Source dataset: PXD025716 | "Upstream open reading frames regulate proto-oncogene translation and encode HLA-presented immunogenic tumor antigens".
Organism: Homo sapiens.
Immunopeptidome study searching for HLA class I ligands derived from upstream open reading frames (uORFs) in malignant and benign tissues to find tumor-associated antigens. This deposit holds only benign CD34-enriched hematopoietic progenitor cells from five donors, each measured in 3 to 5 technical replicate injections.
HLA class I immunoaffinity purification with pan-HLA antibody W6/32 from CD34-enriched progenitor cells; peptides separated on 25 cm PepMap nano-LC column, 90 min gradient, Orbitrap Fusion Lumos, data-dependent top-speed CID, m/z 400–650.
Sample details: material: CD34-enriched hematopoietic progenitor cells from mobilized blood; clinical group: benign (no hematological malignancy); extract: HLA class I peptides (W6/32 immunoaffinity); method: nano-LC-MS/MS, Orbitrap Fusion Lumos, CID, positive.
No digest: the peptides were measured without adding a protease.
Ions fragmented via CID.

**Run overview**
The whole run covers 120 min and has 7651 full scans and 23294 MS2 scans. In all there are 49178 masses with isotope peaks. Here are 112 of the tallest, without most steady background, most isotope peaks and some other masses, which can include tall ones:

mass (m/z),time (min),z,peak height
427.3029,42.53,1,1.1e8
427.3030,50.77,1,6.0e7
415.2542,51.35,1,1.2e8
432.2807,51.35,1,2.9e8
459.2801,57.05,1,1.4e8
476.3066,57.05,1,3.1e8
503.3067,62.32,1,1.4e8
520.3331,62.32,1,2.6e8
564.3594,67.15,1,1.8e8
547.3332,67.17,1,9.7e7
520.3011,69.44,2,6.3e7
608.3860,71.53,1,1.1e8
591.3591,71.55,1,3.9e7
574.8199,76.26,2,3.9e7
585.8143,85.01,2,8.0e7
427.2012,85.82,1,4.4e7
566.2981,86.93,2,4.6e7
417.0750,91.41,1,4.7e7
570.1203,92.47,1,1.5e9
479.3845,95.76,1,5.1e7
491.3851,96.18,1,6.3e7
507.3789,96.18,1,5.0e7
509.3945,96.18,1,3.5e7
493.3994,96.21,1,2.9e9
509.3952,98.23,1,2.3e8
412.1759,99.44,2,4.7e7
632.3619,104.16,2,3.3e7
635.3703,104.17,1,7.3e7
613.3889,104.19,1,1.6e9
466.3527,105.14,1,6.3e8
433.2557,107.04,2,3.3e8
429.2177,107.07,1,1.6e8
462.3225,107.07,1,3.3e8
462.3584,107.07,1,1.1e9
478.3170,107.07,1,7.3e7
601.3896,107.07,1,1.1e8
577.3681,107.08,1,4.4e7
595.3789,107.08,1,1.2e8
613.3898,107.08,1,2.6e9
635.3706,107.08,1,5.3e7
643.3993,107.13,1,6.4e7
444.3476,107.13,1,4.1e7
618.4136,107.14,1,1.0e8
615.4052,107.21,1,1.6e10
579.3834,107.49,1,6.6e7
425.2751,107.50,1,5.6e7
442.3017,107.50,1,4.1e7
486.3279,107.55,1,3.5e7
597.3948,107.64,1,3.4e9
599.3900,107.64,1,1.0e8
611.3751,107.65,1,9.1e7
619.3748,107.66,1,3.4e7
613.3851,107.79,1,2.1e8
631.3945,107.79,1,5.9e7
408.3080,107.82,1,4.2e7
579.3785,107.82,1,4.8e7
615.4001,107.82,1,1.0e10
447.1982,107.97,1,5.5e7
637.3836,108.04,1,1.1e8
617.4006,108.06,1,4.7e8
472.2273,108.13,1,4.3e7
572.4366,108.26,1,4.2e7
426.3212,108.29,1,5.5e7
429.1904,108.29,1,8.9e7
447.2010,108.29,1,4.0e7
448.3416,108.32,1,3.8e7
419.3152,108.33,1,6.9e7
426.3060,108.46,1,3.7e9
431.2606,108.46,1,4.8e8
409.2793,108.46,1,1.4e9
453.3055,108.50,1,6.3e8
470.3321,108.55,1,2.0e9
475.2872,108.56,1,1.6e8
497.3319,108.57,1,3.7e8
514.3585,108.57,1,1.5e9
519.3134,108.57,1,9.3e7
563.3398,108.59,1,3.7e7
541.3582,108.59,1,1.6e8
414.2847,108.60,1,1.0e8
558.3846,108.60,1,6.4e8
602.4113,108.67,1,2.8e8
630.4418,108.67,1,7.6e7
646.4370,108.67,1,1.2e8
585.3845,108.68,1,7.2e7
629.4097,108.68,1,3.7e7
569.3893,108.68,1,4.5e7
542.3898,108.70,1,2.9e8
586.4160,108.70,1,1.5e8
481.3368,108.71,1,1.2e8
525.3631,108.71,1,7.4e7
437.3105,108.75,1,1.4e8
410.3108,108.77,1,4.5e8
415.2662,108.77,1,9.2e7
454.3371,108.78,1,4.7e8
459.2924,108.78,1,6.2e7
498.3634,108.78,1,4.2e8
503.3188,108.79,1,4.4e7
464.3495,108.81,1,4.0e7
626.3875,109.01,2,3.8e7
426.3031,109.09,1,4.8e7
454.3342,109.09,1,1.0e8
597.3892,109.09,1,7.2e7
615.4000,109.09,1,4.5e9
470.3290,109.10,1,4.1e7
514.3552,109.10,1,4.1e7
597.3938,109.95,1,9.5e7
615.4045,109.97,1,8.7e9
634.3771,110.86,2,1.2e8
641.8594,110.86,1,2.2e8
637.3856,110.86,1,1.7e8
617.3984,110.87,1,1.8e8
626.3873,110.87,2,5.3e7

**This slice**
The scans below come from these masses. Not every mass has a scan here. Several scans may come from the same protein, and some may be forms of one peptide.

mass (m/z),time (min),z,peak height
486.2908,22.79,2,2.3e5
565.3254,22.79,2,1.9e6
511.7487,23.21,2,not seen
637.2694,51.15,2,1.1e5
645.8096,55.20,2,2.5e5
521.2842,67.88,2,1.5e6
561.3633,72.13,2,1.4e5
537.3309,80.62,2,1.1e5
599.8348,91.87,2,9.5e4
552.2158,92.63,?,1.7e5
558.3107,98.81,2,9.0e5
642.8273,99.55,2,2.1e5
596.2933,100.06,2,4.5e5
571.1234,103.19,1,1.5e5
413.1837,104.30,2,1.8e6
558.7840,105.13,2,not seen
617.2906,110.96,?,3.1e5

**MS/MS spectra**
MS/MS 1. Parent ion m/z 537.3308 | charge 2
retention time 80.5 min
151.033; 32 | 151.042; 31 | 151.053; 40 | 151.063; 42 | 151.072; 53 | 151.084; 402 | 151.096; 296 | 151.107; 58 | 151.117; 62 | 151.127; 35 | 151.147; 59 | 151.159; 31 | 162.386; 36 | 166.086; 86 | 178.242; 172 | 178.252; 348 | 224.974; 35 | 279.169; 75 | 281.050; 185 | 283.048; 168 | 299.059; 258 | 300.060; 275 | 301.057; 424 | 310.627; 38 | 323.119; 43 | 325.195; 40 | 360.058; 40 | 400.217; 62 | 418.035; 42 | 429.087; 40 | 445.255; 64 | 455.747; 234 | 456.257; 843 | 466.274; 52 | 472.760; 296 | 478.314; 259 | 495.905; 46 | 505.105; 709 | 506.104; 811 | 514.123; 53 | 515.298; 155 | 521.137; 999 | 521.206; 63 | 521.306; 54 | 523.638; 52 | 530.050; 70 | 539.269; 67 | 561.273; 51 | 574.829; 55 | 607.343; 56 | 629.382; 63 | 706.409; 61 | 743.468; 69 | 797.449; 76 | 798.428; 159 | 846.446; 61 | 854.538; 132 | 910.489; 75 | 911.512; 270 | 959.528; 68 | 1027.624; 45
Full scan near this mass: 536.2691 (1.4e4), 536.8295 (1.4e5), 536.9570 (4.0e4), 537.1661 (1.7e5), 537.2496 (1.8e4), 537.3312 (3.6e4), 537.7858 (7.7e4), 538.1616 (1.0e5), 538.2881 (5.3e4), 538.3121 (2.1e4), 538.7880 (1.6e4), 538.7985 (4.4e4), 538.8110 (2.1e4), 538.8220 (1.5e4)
Top candidate: VPKMKVPKF [likely]
From: Neuroblast differentiation-associated protein AHNAK (AHNAK, Q09666), if the peptide is right
Fragment ions:
- 166.086: y1
- 456.257: b4

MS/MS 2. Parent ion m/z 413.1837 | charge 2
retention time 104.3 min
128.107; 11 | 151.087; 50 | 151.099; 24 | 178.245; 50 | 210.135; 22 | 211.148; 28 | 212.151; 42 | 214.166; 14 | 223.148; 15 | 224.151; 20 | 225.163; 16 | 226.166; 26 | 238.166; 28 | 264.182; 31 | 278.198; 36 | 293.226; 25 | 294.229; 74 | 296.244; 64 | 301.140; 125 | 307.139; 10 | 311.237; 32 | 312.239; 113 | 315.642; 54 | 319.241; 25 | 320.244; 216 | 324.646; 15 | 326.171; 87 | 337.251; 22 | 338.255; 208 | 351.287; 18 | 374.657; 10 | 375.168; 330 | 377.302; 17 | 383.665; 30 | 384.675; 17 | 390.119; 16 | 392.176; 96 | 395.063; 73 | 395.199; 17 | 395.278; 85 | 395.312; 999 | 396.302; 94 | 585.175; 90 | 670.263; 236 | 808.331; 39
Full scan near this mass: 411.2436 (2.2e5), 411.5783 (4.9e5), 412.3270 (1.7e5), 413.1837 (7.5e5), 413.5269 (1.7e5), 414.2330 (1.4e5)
Top candidate: no reliable match

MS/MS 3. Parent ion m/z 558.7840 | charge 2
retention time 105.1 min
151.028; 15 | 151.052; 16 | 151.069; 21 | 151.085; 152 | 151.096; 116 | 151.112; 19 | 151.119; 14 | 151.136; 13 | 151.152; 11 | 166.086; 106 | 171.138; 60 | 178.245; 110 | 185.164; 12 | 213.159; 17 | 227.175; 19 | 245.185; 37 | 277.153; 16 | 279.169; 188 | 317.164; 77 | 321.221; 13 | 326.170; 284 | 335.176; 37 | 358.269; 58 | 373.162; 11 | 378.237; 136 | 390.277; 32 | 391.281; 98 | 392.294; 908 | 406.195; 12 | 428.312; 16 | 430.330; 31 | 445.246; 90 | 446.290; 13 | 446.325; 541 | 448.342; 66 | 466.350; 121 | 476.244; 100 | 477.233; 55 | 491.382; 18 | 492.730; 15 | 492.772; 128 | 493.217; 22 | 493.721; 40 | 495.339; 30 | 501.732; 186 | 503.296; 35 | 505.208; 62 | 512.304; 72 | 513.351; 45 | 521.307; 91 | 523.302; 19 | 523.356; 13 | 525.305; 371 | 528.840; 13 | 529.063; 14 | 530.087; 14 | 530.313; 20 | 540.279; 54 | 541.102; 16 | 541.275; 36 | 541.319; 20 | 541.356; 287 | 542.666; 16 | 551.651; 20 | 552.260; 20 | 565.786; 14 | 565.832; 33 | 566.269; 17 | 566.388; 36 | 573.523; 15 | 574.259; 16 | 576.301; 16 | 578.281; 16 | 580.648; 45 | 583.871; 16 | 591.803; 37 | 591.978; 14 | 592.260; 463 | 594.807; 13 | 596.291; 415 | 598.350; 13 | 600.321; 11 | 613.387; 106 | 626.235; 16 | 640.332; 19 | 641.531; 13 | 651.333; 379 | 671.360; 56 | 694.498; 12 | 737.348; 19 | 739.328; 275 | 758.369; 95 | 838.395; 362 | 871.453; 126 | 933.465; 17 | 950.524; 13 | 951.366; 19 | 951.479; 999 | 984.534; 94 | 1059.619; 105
Top candidate: LYEADFVLF [near certain]
From: Carbohydrate sulfotransferase 12 (CHST12, Q9NRB3)
Fragment ions:
- 166.086: y1
- 279.169: y2
- 378.237: y3
- 525.305: y4
- 640.332: y5
- 277.153: b2
- 406.195: b3
- 477.233: b4
- 592.260: b5
- 739.328: b6
- 838.395: b7
- 951.479: b8
- 933.465: b8-H2O

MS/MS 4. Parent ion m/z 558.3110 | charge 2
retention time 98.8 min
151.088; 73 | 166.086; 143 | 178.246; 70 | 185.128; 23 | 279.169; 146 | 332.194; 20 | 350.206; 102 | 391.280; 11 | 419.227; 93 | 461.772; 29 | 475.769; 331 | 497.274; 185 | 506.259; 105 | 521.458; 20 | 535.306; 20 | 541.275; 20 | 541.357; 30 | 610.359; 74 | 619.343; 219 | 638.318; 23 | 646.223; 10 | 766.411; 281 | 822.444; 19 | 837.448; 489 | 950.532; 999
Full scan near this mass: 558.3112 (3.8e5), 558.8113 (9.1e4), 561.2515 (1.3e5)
Top candidate: KYDVLFALF [near certain]
From: Retinoblastoma-associated protein (RB1, P06400)
Fragment ions:
- 166.086: y1
- 279.169: y2
- 350.206: y3
- 497.274: y4
- 610.359: y5
- 506.259: b4
- 619.343: b5
- 766.411: b6
- 837.448: b7
- 419.227: b7++
- 950.532: b8
- 475.769: b8++
- 332.194: y3-H2O
- 185.128: internal AL

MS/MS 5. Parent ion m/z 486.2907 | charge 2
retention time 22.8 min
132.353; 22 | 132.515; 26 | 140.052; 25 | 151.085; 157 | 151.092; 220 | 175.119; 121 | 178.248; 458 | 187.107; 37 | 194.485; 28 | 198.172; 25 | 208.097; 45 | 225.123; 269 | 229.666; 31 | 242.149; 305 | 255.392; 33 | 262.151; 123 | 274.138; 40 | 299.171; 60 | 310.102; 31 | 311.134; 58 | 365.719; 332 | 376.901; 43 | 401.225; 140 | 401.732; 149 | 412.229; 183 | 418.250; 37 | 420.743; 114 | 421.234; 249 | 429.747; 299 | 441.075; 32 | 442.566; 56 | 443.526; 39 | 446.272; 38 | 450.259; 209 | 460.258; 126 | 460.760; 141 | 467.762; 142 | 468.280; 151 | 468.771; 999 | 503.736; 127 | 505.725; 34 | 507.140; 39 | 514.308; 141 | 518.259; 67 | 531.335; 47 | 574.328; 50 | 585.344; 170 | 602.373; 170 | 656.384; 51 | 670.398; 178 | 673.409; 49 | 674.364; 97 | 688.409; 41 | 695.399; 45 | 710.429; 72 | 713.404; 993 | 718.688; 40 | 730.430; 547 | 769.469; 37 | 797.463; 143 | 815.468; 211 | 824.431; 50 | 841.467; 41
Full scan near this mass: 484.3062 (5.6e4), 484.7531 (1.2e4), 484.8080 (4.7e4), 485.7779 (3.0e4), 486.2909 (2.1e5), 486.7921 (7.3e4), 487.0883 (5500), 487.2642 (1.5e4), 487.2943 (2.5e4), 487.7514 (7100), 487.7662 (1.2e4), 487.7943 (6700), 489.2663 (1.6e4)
Top candidate: LQGAALRSR [near certain]
From: Putative uncharacterized protein FAM30A (FAM30A, Q9NZY2)
Fragment ions:
- 175.119: y1
- 262.151: y2
- 418.250: y3
- 531.335: y4
- 602.373: y5
- 673.409: y6
- 730.430: y7
- 365.719: y7++
- 429.747: y8++
- 242.149: b2
- 299.171: b3
- 710.429: b7
- 797.463: b8
- 401.225: y3-NH3
- 514.308: y4-NH3
- 585.344: y5-NH3
- 656.384: y6-NH3
- 713.404: y7-NH3
- 841.467: y8-NH3
- 420.743: y8-H2O++
- 421.234: y8-NH3++
- 225.123: b2-NH3
- 769.469: a8

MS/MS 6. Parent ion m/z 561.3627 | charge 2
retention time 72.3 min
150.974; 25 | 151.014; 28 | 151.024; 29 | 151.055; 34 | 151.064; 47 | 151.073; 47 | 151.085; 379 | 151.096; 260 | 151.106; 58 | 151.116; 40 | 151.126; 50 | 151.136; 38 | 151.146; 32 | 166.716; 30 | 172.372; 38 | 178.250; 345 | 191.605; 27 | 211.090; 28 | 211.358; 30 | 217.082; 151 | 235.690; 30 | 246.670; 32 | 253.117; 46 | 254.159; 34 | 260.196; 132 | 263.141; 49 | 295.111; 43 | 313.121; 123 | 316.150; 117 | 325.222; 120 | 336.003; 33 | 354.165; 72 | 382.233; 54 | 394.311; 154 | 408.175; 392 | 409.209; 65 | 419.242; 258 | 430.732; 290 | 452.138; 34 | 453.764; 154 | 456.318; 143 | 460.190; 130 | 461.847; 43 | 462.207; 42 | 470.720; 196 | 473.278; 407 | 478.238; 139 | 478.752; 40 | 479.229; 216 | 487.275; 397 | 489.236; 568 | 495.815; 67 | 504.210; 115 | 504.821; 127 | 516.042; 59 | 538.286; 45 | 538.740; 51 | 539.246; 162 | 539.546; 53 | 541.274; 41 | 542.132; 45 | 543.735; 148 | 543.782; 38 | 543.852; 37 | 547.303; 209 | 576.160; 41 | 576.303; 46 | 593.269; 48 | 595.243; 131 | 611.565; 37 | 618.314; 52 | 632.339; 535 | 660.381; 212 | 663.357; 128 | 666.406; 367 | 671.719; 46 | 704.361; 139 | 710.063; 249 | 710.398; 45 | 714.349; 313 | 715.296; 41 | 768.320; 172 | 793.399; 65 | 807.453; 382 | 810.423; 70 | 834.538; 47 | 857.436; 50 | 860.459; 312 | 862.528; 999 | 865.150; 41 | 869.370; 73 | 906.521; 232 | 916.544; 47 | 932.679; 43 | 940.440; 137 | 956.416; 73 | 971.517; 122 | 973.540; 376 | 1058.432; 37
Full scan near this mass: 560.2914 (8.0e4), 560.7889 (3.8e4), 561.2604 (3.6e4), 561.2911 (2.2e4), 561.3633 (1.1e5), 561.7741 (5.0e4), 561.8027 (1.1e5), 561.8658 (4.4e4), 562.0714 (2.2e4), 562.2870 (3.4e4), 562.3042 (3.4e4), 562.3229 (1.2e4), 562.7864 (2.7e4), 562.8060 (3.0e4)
Top candidate: unassigned
Some peaks fit a peptide that may have been co-isolated: SEVFLQRLM, 2+, precursor 561.80. Ions: b2 217.082, y2 263.141, b3 316.150, y3 419.242, y4 547.303, b5 576.303, y5 660.381, b6 704.361, y6 807.453, b7 860.459, y7 906.521, b8 973.540

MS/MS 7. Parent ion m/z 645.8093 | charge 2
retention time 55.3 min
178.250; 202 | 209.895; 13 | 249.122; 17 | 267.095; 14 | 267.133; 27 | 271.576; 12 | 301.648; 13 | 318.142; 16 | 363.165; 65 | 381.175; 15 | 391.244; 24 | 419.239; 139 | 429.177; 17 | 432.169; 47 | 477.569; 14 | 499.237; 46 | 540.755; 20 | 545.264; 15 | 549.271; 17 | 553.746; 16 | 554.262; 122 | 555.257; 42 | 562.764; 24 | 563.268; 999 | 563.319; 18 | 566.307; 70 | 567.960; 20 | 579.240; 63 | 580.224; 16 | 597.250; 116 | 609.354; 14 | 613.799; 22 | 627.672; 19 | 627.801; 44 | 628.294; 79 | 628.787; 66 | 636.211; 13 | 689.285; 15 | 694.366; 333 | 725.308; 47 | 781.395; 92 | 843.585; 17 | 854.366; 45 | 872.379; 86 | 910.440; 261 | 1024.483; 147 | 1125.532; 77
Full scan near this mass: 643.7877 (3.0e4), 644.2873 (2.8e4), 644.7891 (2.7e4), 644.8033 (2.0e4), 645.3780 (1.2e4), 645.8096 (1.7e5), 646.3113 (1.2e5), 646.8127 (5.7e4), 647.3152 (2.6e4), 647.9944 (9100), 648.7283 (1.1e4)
Top candidate: RYVFQSENTF [near certain]
From: Suppressor of fused homolog (SUFU, Q9UMX1)
Fragment ions:
- 267.133: y2
- 381.175: y3
- 597.250: y5
- 725.308: y6
- 872.379: y7
- 419.239: b3
- 566.307: b4
- 694.366: b5
- 781.395: b6
- 910.440: b7
- 1024.483: b8
- 1125.532: b9
- 563.268: b9++
- 249.122: y2-H2O
- 363.165: y3-H2O
- 579.240: y5-H2O
- 580.224: y5-NH3
- 854.366: y7-H2O
- 554.262: b9-H2O++
- 391.244: a3
- 432.169: internal SENT

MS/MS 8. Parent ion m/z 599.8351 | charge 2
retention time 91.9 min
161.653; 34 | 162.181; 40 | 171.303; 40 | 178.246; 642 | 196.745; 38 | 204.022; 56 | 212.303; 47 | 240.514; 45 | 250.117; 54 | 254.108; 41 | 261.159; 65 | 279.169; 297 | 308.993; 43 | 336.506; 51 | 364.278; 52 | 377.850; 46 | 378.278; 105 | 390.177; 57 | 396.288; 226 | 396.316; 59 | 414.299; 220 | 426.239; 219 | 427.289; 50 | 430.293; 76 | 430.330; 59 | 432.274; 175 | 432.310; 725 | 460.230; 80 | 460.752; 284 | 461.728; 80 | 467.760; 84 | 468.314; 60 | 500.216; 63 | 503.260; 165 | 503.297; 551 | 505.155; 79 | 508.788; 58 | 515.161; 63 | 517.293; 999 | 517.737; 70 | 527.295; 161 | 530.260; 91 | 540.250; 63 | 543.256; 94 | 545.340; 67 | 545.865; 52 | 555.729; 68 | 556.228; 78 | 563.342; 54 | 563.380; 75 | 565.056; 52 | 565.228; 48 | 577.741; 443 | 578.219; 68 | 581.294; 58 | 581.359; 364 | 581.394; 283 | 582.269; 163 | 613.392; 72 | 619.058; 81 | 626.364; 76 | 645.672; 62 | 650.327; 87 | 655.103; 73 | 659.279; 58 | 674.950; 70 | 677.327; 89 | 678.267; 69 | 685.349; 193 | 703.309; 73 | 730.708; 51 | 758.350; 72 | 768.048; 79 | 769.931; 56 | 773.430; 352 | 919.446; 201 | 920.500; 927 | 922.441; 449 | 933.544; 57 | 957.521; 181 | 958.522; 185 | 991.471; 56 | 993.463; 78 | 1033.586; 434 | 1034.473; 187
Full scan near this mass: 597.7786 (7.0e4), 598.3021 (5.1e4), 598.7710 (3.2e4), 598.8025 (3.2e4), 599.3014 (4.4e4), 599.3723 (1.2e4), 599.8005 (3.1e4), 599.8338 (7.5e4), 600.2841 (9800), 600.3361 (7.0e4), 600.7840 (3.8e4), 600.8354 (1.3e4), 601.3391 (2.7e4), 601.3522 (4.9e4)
Top candidate: IQERVFFLF [near certain]
From: Phosphatidylinositol 3,4,5-trisphosphate-dependent Rac exchanger 2 protein (PREX2, Q70Z35)
Fragment ions:
- 279.169: y2
- 426.239: y3
- 957.521: y7
- 527.295: b4
- 626.364: b5
- 773.430: b6
- 920.500: b7
- 460.752: b7++
- 1033.586: b8
- 517.293: b8++
- 261.159: y2-H2O
- 508.788: b8-NH3++
- 958.522: y7 iso1

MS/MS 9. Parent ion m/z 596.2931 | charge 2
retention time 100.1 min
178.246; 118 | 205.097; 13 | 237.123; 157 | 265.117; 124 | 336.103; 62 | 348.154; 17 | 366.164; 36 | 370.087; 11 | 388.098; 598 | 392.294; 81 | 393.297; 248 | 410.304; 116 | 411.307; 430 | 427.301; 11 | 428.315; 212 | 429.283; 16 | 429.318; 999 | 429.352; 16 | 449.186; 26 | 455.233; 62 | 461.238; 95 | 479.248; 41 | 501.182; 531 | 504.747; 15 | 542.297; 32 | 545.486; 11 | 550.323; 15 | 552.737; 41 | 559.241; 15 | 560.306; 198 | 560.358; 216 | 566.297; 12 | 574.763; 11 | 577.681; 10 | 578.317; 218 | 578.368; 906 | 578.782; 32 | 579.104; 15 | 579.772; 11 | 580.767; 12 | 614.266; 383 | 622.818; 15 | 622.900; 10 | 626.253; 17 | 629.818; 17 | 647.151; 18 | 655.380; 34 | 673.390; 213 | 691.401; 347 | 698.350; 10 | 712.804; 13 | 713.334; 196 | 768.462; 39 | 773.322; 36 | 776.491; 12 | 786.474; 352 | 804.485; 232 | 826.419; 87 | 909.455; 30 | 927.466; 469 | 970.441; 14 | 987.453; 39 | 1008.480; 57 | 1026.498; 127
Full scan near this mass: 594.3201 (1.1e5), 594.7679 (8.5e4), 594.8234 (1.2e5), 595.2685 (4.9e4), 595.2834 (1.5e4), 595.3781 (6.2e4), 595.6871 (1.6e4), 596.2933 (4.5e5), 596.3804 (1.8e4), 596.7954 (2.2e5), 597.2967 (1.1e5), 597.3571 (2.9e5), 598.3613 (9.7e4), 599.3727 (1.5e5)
Top candidate: TYAFMVLVTM[Oxidation] [very likely]
From: Transient receptor potential cation channel subfamily V member 6 (TRPV6, Q9H1D0)
Fragment ions:
- 366.164: y3
- 479.248: y4
- 578.317: y5
- 927.466: y8
- 265.117: b2
- 614.266: b5
- 713.334: b6
- 826.419: b7
- 348.154: y3-H2O
- 461.238: y4-H2O
- 560.306: y5-H2O
- 909.455: y8-H2O
- 237.123: a2

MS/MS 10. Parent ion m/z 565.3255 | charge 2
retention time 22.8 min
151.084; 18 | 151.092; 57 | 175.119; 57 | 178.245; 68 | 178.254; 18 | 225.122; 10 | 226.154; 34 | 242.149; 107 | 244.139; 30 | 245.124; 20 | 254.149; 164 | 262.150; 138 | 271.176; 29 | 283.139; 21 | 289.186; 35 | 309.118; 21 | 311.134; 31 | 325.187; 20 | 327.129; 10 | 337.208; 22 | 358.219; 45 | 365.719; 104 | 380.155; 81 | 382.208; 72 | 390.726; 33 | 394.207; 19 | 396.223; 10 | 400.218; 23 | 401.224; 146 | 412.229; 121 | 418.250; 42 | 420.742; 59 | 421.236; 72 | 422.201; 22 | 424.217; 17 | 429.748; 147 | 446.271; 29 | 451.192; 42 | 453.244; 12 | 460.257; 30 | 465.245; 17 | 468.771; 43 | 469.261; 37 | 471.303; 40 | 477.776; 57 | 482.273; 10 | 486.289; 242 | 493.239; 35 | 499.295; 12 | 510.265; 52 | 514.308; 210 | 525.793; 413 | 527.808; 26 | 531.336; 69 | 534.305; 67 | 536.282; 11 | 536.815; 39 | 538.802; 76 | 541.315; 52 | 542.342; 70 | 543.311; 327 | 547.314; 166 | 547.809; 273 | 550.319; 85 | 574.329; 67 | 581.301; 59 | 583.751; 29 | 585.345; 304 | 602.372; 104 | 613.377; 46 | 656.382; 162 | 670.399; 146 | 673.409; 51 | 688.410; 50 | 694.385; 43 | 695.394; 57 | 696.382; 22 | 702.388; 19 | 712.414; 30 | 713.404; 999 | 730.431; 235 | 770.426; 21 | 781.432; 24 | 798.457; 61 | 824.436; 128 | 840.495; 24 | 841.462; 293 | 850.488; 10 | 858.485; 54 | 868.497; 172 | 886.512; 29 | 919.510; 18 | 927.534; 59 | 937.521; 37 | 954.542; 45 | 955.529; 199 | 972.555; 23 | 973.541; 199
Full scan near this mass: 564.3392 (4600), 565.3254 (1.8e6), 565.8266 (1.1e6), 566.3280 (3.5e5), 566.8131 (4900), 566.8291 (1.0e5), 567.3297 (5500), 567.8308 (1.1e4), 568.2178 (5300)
Compared with scan 5, this peptide measures about 158.07 Da heavier. The peaks in common include scan 5's y2, y3, y4, y5, y6, y7, y7++ and y8++. Shifted by that mass: scan 5's b2 to 400.218 (b4 here), b7 to 868.497 (b9 here), b8 to 955.529 (b10 here).
Top candidate: GTLQGAALRSR [near certain]
From: Putative uncharacterized protein FAM30A (FAM30A, Q9NZY2)
Fragment ions:
- 175.119: y1
- 262.150: y2
- 418.250: y3
- 531.336: y4
- 602.372: y5
- 673.409: y6
- 337.208: y6++
- 730.431: y7
- 365.719: y7++
- 858.485: y8
- 429.748: y8++
- 486.289: y9++
- 536.815: y10++
- 400.218: b4
- 868.497: b9
- 955.529: b10
- 244.139: y2-H2O
- 245.124: y2-NH3
- 401.224: y3-NH3
- 514.308: y4-NH3
- 585.345: y5-NH3
- 656.382: y6-NH3
- 712.414: y7-H2O
- 713.404: y7-NH3
- 841.462: y8-NH3
- 420.742: y8-H2O++
- 421.236: y8-NH3++
- 954.542: y9-NH3
- 477.776: y9-NH3++
- 527.808: y10-H2O++
- 254.149: b3-H2O
- 382.208: b4-H2O
- 510.265: b6-H2O
- 581.301: b7-H2O
- 694.385: b8-H2O
- 850.488: b9-H2O
- 937.521: b10-H2O
- 469.261: b10-H2O++
- 927.534: a10
- 242.149: internal LQ

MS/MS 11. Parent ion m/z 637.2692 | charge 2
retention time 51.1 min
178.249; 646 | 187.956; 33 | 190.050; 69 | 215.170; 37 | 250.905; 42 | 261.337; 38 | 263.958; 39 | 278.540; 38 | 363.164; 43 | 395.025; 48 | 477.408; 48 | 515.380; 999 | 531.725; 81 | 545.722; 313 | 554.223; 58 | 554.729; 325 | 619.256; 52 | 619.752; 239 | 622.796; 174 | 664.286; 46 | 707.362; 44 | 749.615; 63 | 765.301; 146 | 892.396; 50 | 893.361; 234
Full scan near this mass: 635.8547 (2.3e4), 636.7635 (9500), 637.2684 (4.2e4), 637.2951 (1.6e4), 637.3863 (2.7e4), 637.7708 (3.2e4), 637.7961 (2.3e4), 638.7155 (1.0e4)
Top candidate: unassigned

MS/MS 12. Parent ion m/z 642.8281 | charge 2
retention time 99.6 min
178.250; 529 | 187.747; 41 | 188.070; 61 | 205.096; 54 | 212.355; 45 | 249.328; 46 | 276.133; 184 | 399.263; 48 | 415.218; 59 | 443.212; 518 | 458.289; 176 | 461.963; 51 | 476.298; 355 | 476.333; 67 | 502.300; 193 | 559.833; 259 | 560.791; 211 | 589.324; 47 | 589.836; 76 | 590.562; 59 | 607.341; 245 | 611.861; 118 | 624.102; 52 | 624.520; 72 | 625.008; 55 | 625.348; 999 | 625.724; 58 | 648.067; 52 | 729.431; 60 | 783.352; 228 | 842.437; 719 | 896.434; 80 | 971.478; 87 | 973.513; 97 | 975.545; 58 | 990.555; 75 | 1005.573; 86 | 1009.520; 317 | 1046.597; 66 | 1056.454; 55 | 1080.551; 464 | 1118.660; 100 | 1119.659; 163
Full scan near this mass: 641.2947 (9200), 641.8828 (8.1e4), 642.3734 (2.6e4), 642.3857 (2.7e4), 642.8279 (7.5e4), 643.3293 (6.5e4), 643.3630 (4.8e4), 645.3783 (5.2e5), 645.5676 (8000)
Top candidate: AELEPDQLLAW [near certain]
From: Superkiller complex protein 3 (SKIC3, Q6PGP7)
Fragment ions:
- 205.096: y1
- 276.133: y2
- 502.300: y4
- 842.437: y7
- 971.478: y8
- 443.212: b4
- 783.352: b7
- 896.434: b8
- 1009.520: b9
- 1080.551: b10
- 415.218: a4

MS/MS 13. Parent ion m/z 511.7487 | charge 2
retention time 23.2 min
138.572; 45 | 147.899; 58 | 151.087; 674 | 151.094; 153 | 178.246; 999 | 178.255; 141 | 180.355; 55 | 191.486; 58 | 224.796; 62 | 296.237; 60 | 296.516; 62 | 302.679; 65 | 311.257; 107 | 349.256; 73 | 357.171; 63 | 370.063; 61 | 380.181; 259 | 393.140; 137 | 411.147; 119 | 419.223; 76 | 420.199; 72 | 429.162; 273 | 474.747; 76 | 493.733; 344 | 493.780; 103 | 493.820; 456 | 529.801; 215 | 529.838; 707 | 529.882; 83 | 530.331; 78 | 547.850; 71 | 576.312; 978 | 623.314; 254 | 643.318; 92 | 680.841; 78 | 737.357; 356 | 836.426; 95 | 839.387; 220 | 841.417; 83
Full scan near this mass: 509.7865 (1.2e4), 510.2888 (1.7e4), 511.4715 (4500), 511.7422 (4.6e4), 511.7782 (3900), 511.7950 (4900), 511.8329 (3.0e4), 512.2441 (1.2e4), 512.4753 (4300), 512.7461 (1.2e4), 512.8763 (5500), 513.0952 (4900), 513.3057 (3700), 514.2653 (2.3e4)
Top candidate: GEVNSRPTY [very likely]
From: Lysine-rich coiled-coil protein 1 (KRCC1, Q9NPI7)
Fragment ions:
- 380.181: y3
- 623.314: y5
- 737.357: y6
- 836.426: y7
- 643.318: b6
- 841.417: b8

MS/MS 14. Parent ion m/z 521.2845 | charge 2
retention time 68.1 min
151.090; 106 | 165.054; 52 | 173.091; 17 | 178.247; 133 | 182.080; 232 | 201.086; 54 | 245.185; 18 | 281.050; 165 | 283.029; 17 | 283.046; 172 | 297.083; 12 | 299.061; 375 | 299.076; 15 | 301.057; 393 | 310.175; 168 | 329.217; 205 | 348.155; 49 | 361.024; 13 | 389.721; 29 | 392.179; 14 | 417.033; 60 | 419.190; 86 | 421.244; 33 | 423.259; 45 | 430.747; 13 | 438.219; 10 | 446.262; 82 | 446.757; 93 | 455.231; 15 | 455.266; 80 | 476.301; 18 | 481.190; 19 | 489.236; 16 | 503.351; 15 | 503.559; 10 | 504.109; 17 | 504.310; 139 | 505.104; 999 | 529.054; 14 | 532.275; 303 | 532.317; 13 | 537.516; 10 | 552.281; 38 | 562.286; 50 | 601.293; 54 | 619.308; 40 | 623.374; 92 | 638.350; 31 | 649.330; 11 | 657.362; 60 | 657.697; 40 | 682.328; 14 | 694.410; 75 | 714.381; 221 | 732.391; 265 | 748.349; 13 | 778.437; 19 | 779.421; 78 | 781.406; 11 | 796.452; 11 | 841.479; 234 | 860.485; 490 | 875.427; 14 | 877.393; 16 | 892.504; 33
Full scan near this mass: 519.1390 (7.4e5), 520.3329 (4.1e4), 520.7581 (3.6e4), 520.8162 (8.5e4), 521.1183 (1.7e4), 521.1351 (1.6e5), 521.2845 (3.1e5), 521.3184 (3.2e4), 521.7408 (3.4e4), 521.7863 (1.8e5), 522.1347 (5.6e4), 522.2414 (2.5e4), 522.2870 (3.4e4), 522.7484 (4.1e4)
Top candidate: AEFAISIKY [near certain]
From: Proto-oncogene vav (VAV1, P15498)
Fragment ions:
- 182.080: y1
- 310.175: y2
- 423.259: y3
- 623.374: y5
- 694.410: y6
- 841.479: y7
- 421.244: y7++
- 201.086: b2
- 348.155: b3
- 419.190: b4
- 532.275: b5
- 619.308: b6
- 732.391: b7
- 860.485: b8
- 430.747: b8++
- 601.293: b6-H2O
- 714.381: b7-H2O
- 173.091: a2
- 329.217: internal SIK

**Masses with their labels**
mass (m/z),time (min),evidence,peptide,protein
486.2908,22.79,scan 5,LQGAALRSR,FAM30A
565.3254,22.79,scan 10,GTLQGAALRSR,FAM30A
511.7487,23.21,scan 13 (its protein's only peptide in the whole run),GEVNSRPTY,KRCC1 (rests on one peptide)
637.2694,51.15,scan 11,not assigned,-
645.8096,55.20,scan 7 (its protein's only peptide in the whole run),RYVFQSENTF,SUFU (rests on one peptide)
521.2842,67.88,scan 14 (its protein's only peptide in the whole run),AEFAISIKY,VAV1 (rests on one peptide)
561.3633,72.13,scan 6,not assigned,-
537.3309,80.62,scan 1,VPKMKVPKF (uncertain),"AHNAK, if the peptide is right"
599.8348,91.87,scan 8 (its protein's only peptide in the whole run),IQERVFFLF,PREX2 (rests on one peptide)
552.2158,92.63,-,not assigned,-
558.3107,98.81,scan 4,KYDVLFALF,RB1
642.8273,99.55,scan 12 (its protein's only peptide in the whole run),AELEPDQLLAW,SKIC3 (rests on one peptide)
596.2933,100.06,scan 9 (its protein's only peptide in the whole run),TYAFMVLVTM[Oxidation],TRPV6 (rests on one peptide)
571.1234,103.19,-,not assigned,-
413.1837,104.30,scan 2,not assigned,-
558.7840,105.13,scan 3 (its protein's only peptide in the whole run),LYEADFVLF,CHST12 (rests on one peptide)
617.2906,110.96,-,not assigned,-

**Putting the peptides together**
- Scans 5 and 10: 2 peptides of Putative uncharacterized protein FAM30A (FAM30A, Q9NZY2). These scans cover residues 2-12 of its 134 residues.